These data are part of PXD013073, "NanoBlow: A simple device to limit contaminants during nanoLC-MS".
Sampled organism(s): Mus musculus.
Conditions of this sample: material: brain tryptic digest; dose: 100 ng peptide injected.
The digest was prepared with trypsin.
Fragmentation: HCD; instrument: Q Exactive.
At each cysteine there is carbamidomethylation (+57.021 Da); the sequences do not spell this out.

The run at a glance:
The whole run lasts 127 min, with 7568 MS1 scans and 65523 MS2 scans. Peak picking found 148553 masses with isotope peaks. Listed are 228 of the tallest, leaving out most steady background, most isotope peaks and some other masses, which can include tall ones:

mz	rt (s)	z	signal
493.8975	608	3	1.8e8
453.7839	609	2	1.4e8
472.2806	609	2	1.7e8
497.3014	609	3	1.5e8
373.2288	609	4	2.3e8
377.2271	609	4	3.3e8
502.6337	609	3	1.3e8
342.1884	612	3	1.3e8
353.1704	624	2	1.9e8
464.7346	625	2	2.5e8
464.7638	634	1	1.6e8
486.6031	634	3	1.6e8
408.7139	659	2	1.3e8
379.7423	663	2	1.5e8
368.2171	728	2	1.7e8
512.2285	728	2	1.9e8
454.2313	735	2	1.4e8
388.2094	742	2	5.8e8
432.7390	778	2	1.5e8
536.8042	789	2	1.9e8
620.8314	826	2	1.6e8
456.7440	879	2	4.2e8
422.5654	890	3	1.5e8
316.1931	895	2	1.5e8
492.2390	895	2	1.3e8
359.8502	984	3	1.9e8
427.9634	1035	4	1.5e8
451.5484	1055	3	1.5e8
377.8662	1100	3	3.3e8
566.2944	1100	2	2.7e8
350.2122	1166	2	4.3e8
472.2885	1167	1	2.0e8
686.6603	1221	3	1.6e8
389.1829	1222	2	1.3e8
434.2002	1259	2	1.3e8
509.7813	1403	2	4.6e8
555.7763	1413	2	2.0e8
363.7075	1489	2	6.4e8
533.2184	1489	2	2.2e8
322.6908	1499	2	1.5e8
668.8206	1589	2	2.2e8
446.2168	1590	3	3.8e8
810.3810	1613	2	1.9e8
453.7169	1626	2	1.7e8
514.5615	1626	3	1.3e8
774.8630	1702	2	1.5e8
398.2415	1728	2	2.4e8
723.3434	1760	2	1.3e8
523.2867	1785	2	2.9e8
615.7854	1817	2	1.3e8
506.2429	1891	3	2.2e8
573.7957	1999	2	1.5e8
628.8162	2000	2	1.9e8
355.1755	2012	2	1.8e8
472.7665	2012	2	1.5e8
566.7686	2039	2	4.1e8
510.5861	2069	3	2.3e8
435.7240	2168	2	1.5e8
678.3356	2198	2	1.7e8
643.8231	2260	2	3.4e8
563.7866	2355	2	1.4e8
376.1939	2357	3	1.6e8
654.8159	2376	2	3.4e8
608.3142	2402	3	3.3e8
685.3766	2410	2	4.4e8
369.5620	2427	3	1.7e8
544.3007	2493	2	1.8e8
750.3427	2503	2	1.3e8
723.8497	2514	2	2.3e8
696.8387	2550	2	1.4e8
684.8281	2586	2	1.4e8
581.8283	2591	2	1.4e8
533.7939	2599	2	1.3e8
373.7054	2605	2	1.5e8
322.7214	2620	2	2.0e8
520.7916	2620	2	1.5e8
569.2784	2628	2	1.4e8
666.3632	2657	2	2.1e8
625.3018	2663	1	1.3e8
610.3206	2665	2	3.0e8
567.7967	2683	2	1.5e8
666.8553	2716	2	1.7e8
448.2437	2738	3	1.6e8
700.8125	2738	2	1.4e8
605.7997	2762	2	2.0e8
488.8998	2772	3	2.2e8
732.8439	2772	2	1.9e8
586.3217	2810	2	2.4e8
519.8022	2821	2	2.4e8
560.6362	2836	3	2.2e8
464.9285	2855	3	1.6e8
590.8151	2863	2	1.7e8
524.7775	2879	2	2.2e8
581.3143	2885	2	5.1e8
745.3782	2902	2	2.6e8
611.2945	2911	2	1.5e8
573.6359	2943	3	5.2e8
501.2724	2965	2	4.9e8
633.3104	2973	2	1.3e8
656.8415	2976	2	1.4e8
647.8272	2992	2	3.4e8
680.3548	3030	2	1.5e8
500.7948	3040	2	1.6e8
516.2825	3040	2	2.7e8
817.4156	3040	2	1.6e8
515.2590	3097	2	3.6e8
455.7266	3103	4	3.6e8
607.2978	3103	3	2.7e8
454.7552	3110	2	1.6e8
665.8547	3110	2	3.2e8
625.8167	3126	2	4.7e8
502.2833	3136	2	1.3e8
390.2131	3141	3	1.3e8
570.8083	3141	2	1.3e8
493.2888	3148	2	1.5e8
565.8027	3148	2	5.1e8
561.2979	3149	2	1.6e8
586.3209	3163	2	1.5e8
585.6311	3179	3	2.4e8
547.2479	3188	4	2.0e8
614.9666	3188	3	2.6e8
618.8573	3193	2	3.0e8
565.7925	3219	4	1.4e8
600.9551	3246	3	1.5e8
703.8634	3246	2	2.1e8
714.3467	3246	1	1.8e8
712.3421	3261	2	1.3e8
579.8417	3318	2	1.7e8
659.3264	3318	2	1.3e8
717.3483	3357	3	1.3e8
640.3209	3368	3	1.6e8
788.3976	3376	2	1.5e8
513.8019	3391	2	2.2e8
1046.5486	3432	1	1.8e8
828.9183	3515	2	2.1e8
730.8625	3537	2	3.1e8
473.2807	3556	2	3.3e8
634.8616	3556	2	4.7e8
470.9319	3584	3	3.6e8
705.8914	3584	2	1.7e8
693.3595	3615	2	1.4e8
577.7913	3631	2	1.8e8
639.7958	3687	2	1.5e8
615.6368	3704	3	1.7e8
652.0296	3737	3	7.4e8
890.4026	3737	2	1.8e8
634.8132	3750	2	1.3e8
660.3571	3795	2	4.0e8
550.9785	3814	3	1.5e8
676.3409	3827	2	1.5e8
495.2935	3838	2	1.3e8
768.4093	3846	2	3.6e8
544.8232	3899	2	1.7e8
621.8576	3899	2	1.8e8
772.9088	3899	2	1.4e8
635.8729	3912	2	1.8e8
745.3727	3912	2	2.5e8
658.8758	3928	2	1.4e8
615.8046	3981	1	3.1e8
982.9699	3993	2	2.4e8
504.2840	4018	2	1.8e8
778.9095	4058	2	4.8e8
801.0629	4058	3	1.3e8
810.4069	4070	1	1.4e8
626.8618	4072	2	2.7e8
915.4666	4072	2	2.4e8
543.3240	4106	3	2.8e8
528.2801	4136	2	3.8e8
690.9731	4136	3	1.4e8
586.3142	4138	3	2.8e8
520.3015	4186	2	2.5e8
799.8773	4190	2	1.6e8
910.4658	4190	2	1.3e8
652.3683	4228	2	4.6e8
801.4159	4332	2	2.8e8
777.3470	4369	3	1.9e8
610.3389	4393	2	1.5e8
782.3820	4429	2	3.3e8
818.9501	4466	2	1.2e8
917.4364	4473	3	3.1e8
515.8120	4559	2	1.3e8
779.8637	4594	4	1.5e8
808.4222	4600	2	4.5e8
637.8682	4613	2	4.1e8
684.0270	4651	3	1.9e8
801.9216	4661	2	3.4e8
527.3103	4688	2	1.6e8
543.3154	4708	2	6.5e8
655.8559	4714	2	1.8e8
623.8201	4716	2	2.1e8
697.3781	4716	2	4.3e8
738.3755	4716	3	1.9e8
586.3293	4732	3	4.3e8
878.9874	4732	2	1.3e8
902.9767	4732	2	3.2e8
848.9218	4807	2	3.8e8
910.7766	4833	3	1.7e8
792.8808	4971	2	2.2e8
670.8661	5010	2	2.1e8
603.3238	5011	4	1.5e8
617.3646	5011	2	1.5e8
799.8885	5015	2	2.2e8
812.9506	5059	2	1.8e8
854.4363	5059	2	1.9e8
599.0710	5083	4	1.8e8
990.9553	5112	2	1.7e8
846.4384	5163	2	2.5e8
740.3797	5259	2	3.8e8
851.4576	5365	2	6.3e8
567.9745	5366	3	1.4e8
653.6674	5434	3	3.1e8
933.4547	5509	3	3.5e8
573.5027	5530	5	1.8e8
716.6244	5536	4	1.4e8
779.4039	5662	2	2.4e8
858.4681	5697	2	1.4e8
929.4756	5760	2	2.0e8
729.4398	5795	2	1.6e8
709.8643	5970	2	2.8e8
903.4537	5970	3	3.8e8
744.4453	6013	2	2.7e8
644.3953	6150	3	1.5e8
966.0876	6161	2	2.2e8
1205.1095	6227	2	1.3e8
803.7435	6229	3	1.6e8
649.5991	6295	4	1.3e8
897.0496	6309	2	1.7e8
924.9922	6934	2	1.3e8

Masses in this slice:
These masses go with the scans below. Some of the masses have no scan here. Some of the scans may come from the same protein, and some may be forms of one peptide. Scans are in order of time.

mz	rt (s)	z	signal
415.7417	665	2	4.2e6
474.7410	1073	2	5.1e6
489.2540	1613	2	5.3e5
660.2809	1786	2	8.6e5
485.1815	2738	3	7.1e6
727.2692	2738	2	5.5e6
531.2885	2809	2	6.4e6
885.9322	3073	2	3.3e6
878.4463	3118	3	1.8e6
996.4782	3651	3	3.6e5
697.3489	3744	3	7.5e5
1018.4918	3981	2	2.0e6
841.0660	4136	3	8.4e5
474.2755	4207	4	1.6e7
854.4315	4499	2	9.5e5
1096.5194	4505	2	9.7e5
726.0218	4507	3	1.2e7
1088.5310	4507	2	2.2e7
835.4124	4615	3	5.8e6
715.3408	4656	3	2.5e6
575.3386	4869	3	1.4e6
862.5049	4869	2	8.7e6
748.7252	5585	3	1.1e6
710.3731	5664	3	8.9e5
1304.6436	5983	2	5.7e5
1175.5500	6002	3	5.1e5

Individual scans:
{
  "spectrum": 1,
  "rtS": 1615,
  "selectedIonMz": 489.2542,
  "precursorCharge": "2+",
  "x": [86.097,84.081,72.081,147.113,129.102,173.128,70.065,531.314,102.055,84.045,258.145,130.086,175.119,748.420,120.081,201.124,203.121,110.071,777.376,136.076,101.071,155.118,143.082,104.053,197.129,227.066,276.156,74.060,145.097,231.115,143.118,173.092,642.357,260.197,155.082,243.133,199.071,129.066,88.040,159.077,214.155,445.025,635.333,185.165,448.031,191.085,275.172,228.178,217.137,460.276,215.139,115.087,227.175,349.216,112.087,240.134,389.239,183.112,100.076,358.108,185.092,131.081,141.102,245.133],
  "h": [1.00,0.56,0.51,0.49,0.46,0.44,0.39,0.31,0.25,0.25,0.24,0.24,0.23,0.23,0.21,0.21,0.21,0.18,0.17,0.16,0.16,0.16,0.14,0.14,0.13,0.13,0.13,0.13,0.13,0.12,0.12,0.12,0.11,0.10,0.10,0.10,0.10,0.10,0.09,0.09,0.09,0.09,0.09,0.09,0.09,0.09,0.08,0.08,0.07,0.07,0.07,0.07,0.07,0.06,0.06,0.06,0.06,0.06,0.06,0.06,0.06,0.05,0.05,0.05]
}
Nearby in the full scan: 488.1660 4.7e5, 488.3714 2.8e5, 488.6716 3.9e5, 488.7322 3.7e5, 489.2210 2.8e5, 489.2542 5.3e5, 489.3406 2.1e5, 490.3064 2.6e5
Best match: QIQFADQK, 0.55
From: Putative adenosylhomocysteinase 3 (Ahcyl2, Q68FL4), if the peptide is right
Peak labels: 84.045 (Q-NH3 immonium) | 84.081 (K-NH3 immonium) | 86.097 (L/I immonium) | 88.040 (D immonium) | 101.071 (a1) | 120.081 (F immonium) | 129.102 (y1-H2O) | 130.086 (y1-NH3) | 147.113 (y1) | 214.155 (a2) | 258.145 (y2-NH3) | 275.172 (y2)

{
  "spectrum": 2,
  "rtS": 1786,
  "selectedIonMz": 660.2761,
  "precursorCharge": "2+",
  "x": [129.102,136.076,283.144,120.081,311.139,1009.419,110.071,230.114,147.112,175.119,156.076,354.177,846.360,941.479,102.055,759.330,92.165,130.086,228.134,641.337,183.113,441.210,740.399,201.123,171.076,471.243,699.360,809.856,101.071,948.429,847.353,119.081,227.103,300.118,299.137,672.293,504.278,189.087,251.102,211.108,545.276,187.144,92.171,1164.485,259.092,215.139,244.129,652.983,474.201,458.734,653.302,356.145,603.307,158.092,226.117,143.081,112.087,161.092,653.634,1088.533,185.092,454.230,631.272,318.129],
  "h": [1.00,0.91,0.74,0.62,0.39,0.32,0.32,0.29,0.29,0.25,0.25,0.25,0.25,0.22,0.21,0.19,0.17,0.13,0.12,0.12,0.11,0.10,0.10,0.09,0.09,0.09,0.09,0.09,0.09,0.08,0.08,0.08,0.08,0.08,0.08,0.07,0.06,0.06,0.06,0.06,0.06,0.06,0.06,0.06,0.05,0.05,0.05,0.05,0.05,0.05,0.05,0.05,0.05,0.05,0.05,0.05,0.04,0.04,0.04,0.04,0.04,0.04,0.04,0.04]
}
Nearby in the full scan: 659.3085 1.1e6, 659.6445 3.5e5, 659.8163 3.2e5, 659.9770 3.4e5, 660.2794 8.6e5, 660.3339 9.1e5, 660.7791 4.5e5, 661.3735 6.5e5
Best match: FYYSSGSSSPTH, 0.99
From: Claudin-11 (Cldn11, Q60771)
Peak labels: 110.071 (H immonium) | 120.081 (F immonium) | 136.076 (Y immonium) | 156.076 (y1) | 185.092 (internal SP) | 251.102 (internal YS) | 283.144 (a2) | 299.137 (y6-H2O²⁺) | 311.139 (b2) | 354.177 (y3) | 441.210 (y4) | 474.201 (b3) | 672.293 (y7) | 759.330 (y8) | 846.360 (y9) | 1009.419 (y10) | 1164.485 (b11)

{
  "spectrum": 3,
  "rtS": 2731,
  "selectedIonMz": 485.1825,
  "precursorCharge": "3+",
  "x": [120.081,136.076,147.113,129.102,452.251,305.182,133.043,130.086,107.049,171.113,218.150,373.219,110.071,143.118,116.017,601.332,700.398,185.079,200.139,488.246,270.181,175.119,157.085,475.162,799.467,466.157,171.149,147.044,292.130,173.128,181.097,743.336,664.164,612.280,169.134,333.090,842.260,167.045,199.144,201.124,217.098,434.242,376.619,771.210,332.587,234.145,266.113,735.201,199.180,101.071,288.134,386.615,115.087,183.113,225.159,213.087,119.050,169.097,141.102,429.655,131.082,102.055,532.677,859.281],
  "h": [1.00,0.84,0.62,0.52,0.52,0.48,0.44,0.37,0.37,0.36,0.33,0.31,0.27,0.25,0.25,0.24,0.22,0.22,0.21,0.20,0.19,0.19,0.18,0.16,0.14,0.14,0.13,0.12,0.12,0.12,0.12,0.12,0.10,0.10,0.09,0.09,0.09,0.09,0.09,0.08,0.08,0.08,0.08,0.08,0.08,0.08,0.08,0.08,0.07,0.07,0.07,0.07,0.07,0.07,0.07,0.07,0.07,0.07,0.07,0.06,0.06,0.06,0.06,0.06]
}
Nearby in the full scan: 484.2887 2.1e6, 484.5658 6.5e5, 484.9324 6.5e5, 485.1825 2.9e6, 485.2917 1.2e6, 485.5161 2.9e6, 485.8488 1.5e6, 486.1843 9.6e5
Best match: YQVDPDACFSAK plus an iron(III) ion in place of three protons (+52.911 Da), site not determined, 0.90
From: Non-selective voltage-gated ion channel VDAC1 (Vdac1, Q60932)
Peak labels: 101.071 (Q immonium) | 120.081 (F immonium) | 129.102 (y1-H2O) | 130.086 (y1-NH3) | 133.043 (C(cam) immonium) | 136.076 (Y immonium) | 147.113 (y1) | 200.139 (y2-H2O) | 201.124 (y2-NH3) | 218.150 (y2) | 292.130 (b2) | 305.182 (y3) | 434.242 (y4-H2O) | 452.251 (y4) | 612.280 (y5) | 771.210 (b6) | 842.260 (b7)

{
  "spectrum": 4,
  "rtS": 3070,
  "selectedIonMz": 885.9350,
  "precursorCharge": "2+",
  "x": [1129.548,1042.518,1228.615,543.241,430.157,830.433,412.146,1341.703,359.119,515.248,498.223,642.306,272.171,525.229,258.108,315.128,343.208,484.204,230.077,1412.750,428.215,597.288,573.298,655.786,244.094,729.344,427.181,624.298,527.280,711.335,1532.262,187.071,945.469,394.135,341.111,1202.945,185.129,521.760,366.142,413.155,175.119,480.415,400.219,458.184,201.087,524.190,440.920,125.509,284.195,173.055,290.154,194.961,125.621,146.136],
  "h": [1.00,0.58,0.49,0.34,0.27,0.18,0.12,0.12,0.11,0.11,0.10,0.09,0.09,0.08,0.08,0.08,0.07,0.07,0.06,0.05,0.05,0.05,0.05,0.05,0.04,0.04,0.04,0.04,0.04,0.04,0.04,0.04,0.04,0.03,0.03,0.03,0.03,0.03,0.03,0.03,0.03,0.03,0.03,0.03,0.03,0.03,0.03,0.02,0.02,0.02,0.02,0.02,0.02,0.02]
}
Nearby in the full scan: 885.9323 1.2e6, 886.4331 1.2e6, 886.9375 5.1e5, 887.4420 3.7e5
Best match: DGGEALVSPDGTVTEAPR, 0.99
From: Putative adenosylhomocysteinase 3 (Ahcyl2, Q68FL4)
Peak labels: 173.055 (b2) | 175.119 (y1) | 185.129 (internal AL) | 187.071 (internal GE) | 201.087 (internal EA) | 230.077 (b3) | 244.094 (internal GGE) | 258.108 (internal GEA) | 272.171 (y2) | 284.195 (internal ALV) | 315.128 (internal GGEA) | 341.111 (b4-H2O) | 343.208 (y3) | 359.119 (b4) | 412.146 (b5-H2O) | 430.157 (b5) | 515.248 (a6) | 521.760 (y10²⁺) | 525.229 (b6-H2O) | 543.241 (b6) | 573.298 (y5) | 624.298 (b7-H2O) | 642.306 (b7) | 711.335 (b8-H2O) | 729.344 (b8) | 830.433 (y8) | 945.469 (y9) | 1042.518 (y10) | 1129.548 (y11) | 1228.615 (y12) | 1341.703 (y13) | 1412.750 (y14)

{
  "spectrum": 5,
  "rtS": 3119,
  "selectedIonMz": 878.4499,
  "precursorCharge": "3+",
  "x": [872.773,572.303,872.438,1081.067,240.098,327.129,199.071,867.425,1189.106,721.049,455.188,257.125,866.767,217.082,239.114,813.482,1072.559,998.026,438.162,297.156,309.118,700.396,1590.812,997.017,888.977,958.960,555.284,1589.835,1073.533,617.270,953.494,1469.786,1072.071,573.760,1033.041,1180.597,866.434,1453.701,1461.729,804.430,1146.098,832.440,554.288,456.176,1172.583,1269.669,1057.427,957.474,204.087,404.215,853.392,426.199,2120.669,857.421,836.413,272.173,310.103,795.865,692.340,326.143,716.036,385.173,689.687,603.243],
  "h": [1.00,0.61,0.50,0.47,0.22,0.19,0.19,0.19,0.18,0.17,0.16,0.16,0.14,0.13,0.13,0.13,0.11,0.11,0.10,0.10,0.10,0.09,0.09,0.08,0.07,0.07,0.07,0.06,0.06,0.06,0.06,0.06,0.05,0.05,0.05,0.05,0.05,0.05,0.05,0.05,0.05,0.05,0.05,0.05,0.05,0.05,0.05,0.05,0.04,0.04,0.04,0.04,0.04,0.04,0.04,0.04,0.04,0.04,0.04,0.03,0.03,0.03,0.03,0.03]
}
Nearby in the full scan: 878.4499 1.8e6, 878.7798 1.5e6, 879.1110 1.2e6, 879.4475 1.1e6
Best match: QQSEPASELGHSLNENVLKPAQEK, 0.99
From: a variant or close relative of ADP-ribosylation factor GTPase-activating protein 1 (Arfgap1, Q9EPJ9)
Peak labels: 199.071 (internal SE-H2O) | 217.082 (internal SE) | 239.114 (b2-H2O) | 240.098 (b2-NH3) | 257.125 (b2) | 297.156 (internal PAQ) | 326.143 (b3-H2O) | 327.129 (b3-NH3) | 385.173 (internal SEPA) | 404.215 (y3) | 426.199 (internal PAQE) | 455.188 (b4-H2O) | 456.176 (b4-NH3) | 554.288 (y5-H2O) | 555.284 (y5-NH3) | 572.303 (y5) | 573.760 (b11-H2O²⁺) | 617.270 (b12-H2O²⁺) | 700.396 (y6) | 795.865 (b15-NH3²⁺) | 813.482 (y7) | 832.440 (y15²⁺) | 872.438 (precursor-H2O³⁺) | 872.773 (precursor-NH3³⁺) | 888.977 (y16²⁺) | 953.494 (y17²⁺) | 958.960 (b18-NH3²⁺) | 997.017 (y18²⁺) | 1072.071 (y20-H2O²⁺) | 1072.559 (y20-NH3²⁺) | 1081.067 (y20²⁺) | 1180.597 (y22-NH3²⁺) | 1189.106 (y22²⁺) | 1269.669 (y11) | 1469.786 (y13) | 1589.835 (y14-NH3)

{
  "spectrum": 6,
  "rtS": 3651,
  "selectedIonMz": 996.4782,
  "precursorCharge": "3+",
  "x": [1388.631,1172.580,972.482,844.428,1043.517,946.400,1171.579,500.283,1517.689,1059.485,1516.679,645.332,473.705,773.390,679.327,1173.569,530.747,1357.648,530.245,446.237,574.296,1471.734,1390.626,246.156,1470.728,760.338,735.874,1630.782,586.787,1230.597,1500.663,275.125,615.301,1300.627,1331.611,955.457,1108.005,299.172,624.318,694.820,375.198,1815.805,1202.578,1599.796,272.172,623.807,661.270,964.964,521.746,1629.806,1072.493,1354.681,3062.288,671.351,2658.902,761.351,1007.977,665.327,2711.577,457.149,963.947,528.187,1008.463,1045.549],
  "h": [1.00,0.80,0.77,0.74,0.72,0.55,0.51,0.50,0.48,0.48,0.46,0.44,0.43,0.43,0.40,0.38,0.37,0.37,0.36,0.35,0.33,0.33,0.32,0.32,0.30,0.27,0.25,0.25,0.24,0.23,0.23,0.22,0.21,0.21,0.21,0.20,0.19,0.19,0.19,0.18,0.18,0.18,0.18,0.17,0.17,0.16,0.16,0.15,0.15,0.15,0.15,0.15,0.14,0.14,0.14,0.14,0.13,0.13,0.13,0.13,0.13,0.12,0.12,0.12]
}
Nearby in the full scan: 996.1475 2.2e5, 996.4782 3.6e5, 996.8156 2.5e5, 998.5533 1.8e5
Best match: HHQEEVGELLGQIQ[+0.9840]GCGAAQAQAQAEAR, 0.98
From: Neurofilament heavy polypeptide (Nefh, P19246)
Peak labels: 246.156 (y2) | 275.125 (b2) | 299.172 (internal LGQ) | 375.198 (y3) | 446.237 (y4) | 473.705 (b8²⁺) | 530.245 (b9²⁺) | 530.747 (b9²⁺+i) | 574.296 (y5) | 586.787 (b10²⁺) | 615.301 (b11²⁺) | 645.332 (y6) | 661.270 (b5) | 679.327 (b12²⁺) | 694.820 (y14²⁺) | 735.874 (b13²⁺) | 760.338 (b6) | 773.390 (y7) | 844.428 (y8) | 946.400 (b8) | 955.457 (y9-NH3) | 963.947 (b18-H2O²⁺) | 964.964 (y19²⁺) | 972.482 (y9) | 1008.463 (b19²⁺) | 1043.517 (y10) | 1059.485 (b9) | 1072.493 (b20²⁺) | 1108.005 (b21²⁺) | 1171.579 (y12) | 1172.580 (b10) | 1331.611 (y13) | 1357.648 (b12) | 1388.631 (y14) | 1470.728 (b13) | 1471.734 (b13+i) | 1500.663 (y15-NH3) | 1517.689 (y15)

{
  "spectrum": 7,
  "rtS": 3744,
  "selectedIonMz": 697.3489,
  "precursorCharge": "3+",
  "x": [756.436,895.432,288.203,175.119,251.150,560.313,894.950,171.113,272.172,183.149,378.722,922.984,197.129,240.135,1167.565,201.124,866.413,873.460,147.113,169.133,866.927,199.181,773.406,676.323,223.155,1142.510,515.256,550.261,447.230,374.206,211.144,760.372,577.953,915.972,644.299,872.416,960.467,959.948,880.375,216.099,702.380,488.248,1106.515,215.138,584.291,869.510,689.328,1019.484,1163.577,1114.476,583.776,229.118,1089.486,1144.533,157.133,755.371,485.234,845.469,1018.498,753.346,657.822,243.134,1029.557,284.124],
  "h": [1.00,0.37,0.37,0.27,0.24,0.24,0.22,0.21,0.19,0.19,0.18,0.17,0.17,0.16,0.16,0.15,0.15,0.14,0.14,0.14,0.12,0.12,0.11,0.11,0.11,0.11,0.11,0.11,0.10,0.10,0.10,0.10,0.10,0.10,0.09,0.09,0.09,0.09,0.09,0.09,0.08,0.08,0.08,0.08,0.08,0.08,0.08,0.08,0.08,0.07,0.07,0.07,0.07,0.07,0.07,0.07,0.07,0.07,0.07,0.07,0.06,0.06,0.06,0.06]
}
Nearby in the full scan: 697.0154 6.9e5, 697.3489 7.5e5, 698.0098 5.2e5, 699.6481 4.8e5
Best match: VTQATSNASNDMLPVITGNR selected as M+1, 0.65; alternatively VTQATSNASN[+0.9840]DMLPVITGNR, 0.15; alternatively VTQATSN[+0.9840]ASNDMLPVITGNR, 0.05
The extra dalton could be deamidation or an isotope peak.
From: a variant or close relative of Inositol polyphosphate-4-phosphatase type I A (Inpp4a, Q9EPW0)
Peak labels (first sequence): 175.119 (y1) | 201.124 (b2) | 378.722 (y7²⁺) | 447.230 (y4) | 560.313 (y5) | 755.371 (b8-H2O) | 756.436 (y7) | 869.510 (y8) | 872.416 (y17-NH3²⁺) | 1089.486 (b11)

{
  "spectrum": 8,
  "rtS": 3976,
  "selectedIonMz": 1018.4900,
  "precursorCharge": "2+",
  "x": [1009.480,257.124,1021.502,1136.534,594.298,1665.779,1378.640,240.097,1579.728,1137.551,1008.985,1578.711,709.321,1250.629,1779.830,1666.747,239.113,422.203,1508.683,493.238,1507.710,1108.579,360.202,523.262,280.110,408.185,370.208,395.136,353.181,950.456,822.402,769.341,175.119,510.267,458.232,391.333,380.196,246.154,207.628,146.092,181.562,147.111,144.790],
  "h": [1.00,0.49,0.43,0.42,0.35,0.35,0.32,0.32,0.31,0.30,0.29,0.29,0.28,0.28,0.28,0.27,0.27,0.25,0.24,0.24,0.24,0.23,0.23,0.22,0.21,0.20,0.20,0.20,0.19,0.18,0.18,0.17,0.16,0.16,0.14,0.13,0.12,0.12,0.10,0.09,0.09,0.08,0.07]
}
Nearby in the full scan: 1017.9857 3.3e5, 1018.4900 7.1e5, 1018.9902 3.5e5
Best match: none found

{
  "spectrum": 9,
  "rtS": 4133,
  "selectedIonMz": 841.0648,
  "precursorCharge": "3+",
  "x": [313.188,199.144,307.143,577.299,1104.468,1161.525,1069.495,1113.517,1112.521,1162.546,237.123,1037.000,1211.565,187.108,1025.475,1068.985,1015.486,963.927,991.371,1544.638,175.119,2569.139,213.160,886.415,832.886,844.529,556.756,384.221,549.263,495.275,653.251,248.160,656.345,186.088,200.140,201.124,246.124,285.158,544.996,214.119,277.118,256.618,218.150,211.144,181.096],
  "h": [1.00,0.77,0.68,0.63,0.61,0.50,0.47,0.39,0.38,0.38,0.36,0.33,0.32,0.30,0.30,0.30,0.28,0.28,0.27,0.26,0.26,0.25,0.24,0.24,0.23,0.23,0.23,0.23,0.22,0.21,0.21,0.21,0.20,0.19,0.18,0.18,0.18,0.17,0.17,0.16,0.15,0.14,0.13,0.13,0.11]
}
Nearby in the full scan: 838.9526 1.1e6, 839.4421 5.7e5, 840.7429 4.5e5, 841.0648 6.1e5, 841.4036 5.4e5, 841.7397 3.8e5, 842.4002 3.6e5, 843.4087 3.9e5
Best match: VVNAPIFHVNSDDPEAVM[+15.9949]YVCK selected as M+1, 0.65; alternatively VVNAPIFHVN[+0.9840]SDDPEAVM[+15.9949]YVCK, 0.20
The extra dalton could be deamidation or an isotope peak.
From: 2-oxoglutarate dehydrogenase complex component E1 (Ogdh, Q60597)
Peak labels (first sequence): 199.144 (b2) | 307.143 (y2) | 313.188 (b3) | 384.221 (b4) | 556.756 (y9²⁺) | 886.415 (y7) | 963.927 (y16²⁺) | 1068.985 (y18²⁺) | 1069.495 (y18²⁺+i) | 1112.521 (y9) | 1113.517 (y9+i) | 1161.525 (y20²⁺)

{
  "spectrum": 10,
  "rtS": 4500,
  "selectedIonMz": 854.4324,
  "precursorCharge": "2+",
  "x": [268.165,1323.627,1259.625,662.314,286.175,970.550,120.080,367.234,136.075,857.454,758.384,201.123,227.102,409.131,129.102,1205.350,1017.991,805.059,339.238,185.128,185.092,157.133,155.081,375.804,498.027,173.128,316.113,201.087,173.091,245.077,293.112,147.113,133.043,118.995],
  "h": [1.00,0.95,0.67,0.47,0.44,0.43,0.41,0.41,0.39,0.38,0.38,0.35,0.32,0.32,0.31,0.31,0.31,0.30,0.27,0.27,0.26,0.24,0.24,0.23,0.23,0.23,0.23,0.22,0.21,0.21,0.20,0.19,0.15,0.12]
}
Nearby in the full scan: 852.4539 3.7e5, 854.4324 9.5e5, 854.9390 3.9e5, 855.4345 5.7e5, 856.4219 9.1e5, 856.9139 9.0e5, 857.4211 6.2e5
Best match: no reliable match

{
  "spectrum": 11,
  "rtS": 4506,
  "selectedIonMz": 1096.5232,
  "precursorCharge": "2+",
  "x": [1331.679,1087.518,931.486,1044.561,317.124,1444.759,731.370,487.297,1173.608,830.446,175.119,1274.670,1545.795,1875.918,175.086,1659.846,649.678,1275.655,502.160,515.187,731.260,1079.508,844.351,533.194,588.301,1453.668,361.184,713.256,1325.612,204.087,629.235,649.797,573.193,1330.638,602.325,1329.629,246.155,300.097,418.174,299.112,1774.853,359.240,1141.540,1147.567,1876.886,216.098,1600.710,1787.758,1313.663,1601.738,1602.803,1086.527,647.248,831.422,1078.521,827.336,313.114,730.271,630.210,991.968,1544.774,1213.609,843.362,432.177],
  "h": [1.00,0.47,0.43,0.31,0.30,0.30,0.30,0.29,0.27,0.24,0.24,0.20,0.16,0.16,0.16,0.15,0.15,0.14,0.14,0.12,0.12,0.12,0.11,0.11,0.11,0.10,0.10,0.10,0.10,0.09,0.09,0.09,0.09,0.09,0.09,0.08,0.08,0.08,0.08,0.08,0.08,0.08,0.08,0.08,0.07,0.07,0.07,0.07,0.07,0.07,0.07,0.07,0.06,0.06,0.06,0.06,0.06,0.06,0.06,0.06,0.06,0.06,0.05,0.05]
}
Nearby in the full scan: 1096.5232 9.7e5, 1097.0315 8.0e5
Best match: W[+15.9949]NTDNTLGTEITVEDQLAR, 0.75
From: Non-selective voltage-gated ion channel VDAC1 (Vdac1, Q60932), if the peptide is right
Peak labels: 175.086 (a1) | 175.119 (y1) | 216.098 (internal NT) | 246.155 (y2) | 299.112 (b2-H2O) | 300.097 (b2-NH3) | 317.124 (b2) | 359.240 (y3) | 418.174 (b3) | 487.297 (y4) | 515.187 (b4-H2O) | 533.194 (b4) | 602.325 (y5) | 629.235 (b5-H2O) | 630.210 (b5-NH3) | 647.248 (b5) | 730.271 (b6-H2O) | 731.260 (b6-NH3) | 731.370 (y6) | 830.446 (y7) | 843.362 (b7-H2O) | 844.351 (b7-NH3) | 931.486 (y8) | 1044.561 (y9) | 1087.518 (precursor-H2O²⁺) | 1173.608 (y10) | 1274.670 (y11) | 1313.663 (y12-H2O) | 1331.679 (y12) | 1444.759 (y13) | 1545.795 (y14) | 1659.846 (y15) | 1774.853 (y16) | 1875.918 (y17)

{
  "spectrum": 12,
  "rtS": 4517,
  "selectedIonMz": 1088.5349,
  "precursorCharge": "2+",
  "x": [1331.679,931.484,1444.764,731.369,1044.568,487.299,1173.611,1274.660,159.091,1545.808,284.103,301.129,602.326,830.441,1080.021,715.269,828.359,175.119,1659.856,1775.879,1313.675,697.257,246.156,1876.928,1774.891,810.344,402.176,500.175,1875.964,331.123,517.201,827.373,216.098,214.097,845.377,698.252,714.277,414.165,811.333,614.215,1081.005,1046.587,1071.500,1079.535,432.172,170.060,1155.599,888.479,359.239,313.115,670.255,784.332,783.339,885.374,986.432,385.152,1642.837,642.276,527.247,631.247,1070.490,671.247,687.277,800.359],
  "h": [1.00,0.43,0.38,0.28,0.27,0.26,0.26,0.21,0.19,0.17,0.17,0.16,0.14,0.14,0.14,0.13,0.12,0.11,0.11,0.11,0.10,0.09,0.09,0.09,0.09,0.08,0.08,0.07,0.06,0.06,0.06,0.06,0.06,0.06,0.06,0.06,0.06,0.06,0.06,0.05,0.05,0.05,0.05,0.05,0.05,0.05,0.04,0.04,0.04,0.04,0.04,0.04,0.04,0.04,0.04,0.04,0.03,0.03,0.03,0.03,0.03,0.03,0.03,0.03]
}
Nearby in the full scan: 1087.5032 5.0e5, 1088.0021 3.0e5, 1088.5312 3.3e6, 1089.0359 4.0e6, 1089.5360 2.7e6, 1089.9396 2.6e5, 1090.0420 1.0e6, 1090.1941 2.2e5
Best match: WNTDNTLGTEITVEDQLAR, 0.99
From: Non-selective voltage-gated ion channel VDAC1 (Vdac1, Q60932)
Peak labels: 159.091 (W immonium) | 175.119 (y1) | 216.098 (internal NT) | 246.156 (y2) | 284.103 (b2-NH3) | 301.129 (b2) | 313.115 (internal NTD-H2O) | 331.123 (internal NTD) | 359.239 (y3) | 385.152 (b3-NH3) | 402.176 (b3) | 432.172 (internal TDNT) | 487.299 (y4) | 500.175 (b4-NH3) | 517.201 (b4) | 602.326 (y5) | 614.215 (b5-NH3) | 631.247 (b5) | 715.269 (b6-NH3) | 731.369 (y6) | 827.373 (b7-H2O) | 828.359 (b7-NH3) | 830.441 (y7) | 845.377 (b7) | 885.374 (b8-NH3) | 931.484 (y8) | 1044.568 (y9) | 1080.021 (precursor-NH3²⁺) | 1155.599 (y10-H2O) | 1173.611 (y10) | 1274.660 (y11) | 1313.675 (y12-H2O) | 1331.679 (y12) | 1444.764 (y13) | 1545.808 (y14) | 1642.837 (y15-NH3) | 1659.856 (y15) | 1774.891 (y16)

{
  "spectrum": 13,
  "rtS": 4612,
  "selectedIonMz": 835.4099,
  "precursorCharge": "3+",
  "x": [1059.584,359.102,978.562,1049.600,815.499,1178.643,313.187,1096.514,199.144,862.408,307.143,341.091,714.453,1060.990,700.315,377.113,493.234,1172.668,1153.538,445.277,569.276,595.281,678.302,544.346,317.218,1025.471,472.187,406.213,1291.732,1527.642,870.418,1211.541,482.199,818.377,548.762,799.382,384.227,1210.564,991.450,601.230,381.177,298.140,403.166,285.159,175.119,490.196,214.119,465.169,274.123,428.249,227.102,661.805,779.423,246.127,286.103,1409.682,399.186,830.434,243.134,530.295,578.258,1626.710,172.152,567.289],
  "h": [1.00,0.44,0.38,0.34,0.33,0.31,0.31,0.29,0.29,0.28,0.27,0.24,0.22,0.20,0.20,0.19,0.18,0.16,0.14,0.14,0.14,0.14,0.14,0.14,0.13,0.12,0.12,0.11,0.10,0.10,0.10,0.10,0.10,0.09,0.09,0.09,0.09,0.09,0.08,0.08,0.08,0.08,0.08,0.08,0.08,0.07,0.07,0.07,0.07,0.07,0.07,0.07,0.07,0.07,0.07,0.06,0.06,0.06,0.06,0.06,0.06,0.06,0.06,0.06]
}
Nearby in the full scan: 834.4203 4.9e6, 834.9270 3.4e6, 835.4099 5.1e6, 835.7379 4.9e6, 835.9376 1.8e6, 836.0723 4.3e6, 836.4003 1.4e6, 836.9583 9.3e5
Best match: VVNAPIFHVNSDDPEAVMYVCK, 0.99
From: 2-oxoglutarate dehydrogenase complex component E1 (Ogdh, Q60597)
Peak labels: 199.144 (b2) | 298.140 (internal PEA) | 307.143 (y2) | 313.187 (b3) | 384.227 (b4) | 406.213 (y3) | 548.762 (y9²⁺) | 569.276 (y4) | 700.315 (y5) | 799.382 (y6) | 870.418 (y7) | 1060.990 (y18²⁺) | 1096.514 (y9) | 1153.538 (y20²⁺) | 1178.643 (b11) | 1211.541 (y10) | 1527.642 (y13) | 1626.710 (y14)
Likely interfering peptide: ESCLEAYTGIVQGLK, charge 2, m/z 834.42; its peaks: 317.218 (y3) | 377.113 (b3) | 445.277 (y4) | 490.196 (b4) | 544.346 (y5) | 714.453 (y7) | 815.499 (y8) | 978.562 (y9) | 1049.600 (y10) | 1291.732 (y12)

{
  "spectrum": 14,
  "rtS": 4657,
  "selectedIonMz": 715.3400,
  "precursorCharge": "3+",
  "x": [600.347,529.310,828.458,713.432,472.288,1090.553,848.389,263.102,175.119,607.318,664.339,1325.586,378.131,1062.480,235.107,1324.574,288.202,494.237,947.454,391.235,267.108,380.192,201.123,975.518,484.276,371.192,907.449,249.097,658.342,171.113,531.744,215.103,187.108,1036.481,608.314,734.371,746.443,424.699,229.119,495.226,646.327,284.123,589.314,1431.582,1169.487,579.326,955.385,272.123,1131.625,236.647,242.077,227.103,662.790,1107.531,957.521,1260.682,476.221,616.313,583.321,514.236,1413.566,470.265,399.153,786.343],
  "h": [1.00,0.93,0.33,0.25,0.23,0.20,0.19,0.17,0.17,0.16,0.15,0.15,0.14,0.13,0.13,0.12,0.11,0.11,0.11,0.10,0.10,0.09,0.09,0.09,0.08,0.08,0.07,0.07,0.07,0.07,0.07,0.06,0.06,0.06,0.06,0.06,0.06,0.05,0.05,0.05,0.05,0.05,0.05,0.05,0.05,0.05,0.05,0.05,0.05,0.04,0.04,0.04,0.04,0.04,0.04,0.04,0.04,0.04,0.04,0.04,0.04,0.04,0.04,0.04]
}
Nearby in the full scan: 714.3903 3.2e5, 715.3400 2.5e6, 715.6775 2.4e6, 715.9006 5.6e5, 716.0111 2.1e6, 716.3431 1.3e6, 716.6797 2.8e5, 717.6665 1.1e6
Best match: no reliable match

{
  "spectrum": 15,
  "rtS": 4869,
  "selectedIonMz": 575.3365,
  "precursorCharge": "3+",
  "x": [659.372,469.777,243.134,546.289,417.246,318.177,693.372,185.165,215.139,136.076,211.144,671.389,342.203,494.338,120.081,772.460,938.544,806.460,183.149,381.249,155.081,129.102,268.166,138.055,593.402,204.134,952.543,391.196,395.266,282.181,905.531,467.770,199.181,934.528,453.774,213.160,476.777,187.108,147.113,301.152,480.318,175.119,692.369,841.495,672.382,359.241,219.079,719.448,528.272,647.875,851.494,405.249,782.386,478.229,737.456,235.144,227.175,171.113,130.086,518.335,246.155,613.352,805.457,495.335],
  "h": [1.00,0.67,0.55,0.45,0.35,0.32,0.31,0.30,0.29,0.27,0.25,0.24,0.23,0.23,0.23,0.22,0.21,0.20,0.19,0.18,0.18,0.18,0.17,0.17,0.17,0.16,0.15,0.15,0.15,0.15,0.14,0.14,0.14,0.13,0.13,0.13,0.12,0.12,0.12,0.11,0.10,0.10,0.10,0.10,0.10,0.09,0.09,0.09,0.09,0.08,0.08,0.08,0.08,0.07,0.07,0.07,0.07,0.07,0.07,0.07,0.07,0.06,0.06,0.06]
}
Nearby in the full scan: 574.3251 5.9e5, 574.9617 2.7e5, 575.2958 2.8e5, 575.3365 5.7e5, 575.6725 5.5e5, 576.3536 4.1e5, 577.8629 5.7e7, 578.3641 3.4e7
Best match: LPLAVVGSNTIIEVNGK, 0.98
From: Septin-7 (Septin7, O55131)
Peak labels: 129.102 (y1-H2O) | 130.086 (y1-NH3) | 147.113 (y1) | 183.149 (a2) | 187.108 (y2-NH3) | 204.134 (y2) | 211.144 (b2) | 282.181 (internal PLA) | 301.152 (y3-NH3) | 318.177 (y3) | 342.203 (internal IEV) | 381.249 (internal PLAV) | 395.266 (b4) | 417.246 (y4) | 480.318 (internal PLAVV) | 494.338 (b5) | 528.272 (y5-H2O) | 546.289 (y5) | 593.402 (b6) | 659.372 (y6) | 719.448 (b8-H2O) | 737.456 (b8) | 772.460 (y7) | 851.494 (b9) | 934.528 (b10-H2O) | 952.543 (b10)

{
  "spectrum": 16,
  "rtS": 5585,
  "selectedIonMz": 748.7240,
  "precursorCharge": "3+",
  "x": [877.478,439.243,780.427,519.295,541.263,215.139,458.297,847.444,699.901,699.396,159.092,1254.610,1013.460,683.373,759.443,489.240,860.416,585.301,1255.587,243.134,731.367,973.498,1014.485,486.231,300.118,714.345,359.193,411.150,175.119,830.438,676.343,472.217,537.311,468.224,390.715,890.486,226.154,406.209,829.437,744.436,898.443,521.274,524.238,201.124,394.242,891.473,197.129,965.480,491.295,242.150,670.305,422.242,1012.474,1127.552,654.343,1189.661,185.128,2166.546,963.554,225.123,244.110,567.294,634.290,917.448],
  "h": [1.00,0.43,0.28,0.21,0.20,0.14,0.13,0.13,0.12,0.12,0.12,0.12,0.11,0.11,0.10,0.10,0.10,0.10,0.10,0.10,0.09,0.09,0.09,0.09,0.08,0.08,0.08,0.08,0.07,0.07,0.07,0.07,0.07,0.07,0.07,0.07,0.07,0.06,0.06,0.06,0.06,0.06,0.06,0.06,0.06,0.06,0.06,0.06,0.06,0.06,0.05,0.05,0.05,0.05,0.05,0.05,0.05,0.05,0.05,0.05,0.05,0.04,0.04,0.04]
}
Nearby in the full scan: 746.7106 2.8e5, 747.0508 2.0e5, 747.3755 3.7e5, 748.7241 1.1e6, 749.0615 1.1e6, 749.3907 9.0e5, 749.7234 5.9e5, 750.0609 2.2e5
Best match: EIWGVEPSDLQIPPPNLPKD, 0.99
From: Glycogen phosphorylase, brain form (Pygb, Q8CI94)
Peak labels: 159.092 (W immonium) | 215.139 (a2) | 225.123 (b2-H2O) | 226.154 (internal PK) | 242.150 (internal LQ) | 243.134 (b2) | 244.110 (internal WG) | 300.118 (internal PSD) | 359.193 (y3) | 390.715 (y7²⁺) | 406.209 (internal PPPN) | 422.242 (internal PPNL) | 439.243 (y8²⁺) | 468.224 (b4-H2O) | 472.217 (internal WGVE) | 486.231 (b4) | 519.295 (internal PPPNL) | 541.263 (internal PSDLQ) | 567.294 (b5-H2O) | 585.301 (b5) | 654.343 (internal PSDLQI) | 683.373 (y6) | 714.345 (b6) | 780.427 (y7) | 830.438 (y15²⁺) | 877.478 (y8) | 898.443 (b8) | 1013.460 (b9) | 1254.610 (b11)

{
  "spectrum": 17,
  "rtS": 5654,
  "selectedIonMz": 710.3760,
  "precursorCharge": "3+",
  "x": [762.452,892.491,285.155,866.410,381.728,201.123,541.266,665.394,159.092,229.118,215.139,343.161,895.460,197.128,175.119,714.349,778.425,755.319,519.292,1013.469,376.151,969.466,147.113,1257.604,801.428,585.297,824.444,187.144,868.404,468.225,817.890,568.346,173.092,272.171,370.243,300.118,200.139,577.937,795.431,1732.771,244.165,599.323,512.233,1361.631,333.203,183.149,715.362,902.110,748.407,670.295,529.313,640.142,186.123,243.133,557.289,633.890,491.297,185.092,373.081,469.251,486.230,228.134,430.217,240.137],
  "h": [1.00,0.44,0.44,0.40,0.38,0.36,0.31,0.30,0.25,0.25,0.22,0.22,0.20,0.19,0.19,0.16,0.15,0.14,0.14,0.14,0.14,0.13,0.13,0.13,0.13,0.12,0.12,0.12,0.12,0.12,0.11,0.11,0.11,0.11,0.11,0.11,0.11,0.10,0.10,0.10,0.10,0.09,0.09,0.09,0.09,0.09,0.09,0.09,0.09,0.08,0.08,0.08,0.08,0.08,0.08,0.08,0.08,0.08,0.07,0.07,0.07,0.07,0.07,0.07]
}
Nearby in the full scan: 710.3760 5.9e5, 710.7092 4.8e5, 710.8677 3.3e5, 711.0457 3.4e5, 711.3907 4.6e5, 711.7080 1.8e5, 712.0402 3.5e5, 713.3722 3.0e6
Compared with scan 16, the neutral mass is about 115.04 Da lighter. The peaks in common include scan 16's b2, b4, b5, b6 and b9. Shifted by that mass, divided by the ion's charge: scan 16's y7 to 665.394 (y6 here), y7²⁺ to 333.203 (y6²⁺ here), y8 to 762.452 (y7 here), y8²⁺ to 381.728 (y7²⁺ here).
Best match: EIWGVEPSDLQIPPPNLPK, 0.90
From: Glycogen phosphorylase, brain form (Pygb, Q8CI94)
Peak labels: 147.113 (y1) | 159.092 (W immonium) | 215.139 (a2) | 243.133 (b2) | 244.165 (y2) | 300.118 (internal PSD) | 333.203 (y6²⁺) | 381.728 (y7²⁺) | 468.225 (b4-H2O) | 486.230 (b4) | 519.292 (internal PPPNL) | 568.346 (y5) | 585.297 (b5) | 665.394 (y6) | 714.349 (b6) | 762.452 (y7) | 1013.469 (b9)

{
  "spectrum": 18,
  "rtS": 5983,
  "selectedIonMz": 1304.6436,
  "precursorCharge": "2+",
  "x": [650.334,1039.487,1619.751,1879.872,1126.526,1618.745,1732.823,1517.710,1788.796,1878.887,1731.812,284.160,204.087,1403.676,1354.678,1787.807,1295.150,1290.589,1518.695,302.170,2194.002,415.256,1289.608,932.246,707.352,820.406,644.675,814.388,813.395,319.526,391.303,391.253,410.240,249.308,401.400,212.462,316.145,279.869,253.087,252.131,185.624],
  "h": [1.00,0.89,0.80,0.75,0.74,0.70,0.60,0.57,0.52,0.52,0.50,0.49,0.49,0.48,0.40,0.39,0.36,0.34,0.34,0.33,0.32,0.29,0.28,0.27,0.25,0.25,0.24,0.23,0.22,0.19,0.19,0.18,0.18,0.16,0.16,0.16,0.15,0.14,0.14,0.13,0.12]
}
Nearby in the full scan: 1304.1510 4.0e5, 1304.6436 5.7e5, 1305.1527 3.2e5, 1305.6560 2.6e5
Best match: STLIN[+0.9840]SLFLTDLYSPEYPGPSHR, 0.35
From: Septin-7 (Septin7, O55131), if the peptide is right
Peak labels: 284.160 (b3-H2O) | 302.170 (b3) | 415.256 (b4) | 650.334 (y6) | 813.395 (y7) | 1039.487 (y9) | 1126.526 (y10) | 1289.608 (y11) | 1517.710 (y13) | 1618.745 (y14) | 1619.751 (y14+i) | 1731.812 (y15) | 1732.823 (y15+i) | 1878.887 (y16) | 2194.002 (y19)

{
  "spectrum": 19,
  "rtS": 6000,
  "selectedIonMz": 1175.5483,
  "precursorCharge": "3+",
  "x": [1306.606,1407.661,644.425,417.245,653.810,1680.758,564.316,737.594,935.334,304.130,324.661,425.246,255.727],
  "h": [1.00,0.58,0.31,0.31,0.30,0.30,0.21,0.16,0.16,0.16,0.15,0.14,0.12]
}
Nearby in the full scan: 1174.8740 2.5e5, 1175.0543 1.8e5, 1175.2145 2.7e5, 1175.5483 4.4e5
Best match: GTETGQYLAMDTEGLLYGSQTPNEECLFLER selected as M+2, 0.45; alternatively GTETGQYLAMDTEGLLYGSQ[+0.9840]TPNEECLFLER selected as M+1, 0.10
The extra dalton could be deamidation or an isotope peak.
From: Fibroblast growth factor 1 (Fgf1, P61148), if the peptide is right
Peak labels (first sequence): 417.245 (y3) | 564.316 (y4) | 653.810 (y10²⁺) | 1306.606 (y10) | 1407.661 (y11) | 1680.758 (b16)

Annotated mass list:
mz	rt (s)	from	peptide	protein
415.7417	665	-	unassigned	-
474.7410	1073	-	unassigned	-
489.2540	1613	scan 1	QIQFADQK (uncertain)	Ahcyl2, if the peptide is right
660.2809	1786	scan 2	FYYSSGSSSPTH	Cldn11
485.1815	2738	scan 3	YQVDPDACFSAK plus an iron(III) ion in place of three protons (+52.911 Da), site not determined	Vdac1
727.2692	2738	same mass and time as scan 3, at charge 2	YQVDPDACFSAK with an iron(III) ion in place of three protons (+52.911 Da); the site is not settled	Vdac1
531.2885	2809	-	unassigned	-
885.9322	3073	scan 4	DGGEALVSPDGTVTEAPR	Ahcyl2
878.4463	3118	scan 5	QQSEPASELGHSLNENVLKPAQEK	a variant or close relative of Arfgap1
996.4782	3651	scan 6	HHQEEVGELLGQIQ[+0.9840]GCGAAQAQAQAEAR	Nefh
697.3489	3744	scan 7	VTQATSNASNDMLPVITGNR selected as M+1 (uncertain)	a variant or close relative of Inpp4a
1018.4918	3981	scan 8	unassigned	-
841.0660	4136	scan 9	VVNAPIFHVNSDDPEAVM[+15.9949]YVCK selected as M+1 (uncertain)	Ogdh
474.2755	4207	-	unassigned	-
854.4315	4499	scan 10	unassigned	-
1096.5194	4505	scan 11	W[+15.9949]NTDNTLGTEITVEDQLAR (uncertain)	Vdac1, if the peptide is right
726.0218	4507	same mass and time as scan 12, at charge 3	WNTDNTLGTEITVEDQLAR	Vdac1
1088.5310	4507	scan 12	WNTDNTLGTEITVEDQLAR	Vdac1
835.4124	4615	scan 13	VVNAPIFHVNSDDPEAVMYVCK	Ogdh
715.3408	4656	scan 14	unassigned	-
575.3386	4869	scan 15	LPLAVVGSNTIIEVNGK	Septin7
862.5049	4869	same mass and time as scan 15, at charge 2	LPLAVVGSNTIIEVNGK	Septin7
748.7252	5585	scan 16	EIWGVEPSDLQIPPPNLPKD	Pygb
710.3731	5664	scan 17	EIWGVEPSDLQIPPPNLPK	Pygb
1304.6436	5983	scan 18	STLIN[+0.9840]SLFLTDLYSPEYPGPSHR (only a guess)	Septin7, if the peptide is right
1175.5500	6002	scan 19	GTETGQYLAMDTEGLLYGSQTPNEECLFLER selected as M+2 (only a guess)	Fgf1, if the peptide is right

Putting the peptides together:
- Scans 3 and 12: 2 peptides of Non-selective voltage-gated ion channel VDAC1 (Vdac1, Q60932). These scans cover residues 88-106 and 238-249 of its 296 residues. Scan 11 may belong here too.
- Scans 16 and 17: 2 peptides of Glycogen phosphorylase, brain form (Pygb, Q8CI94). These scans cover residues 824-843 of its 843 residues.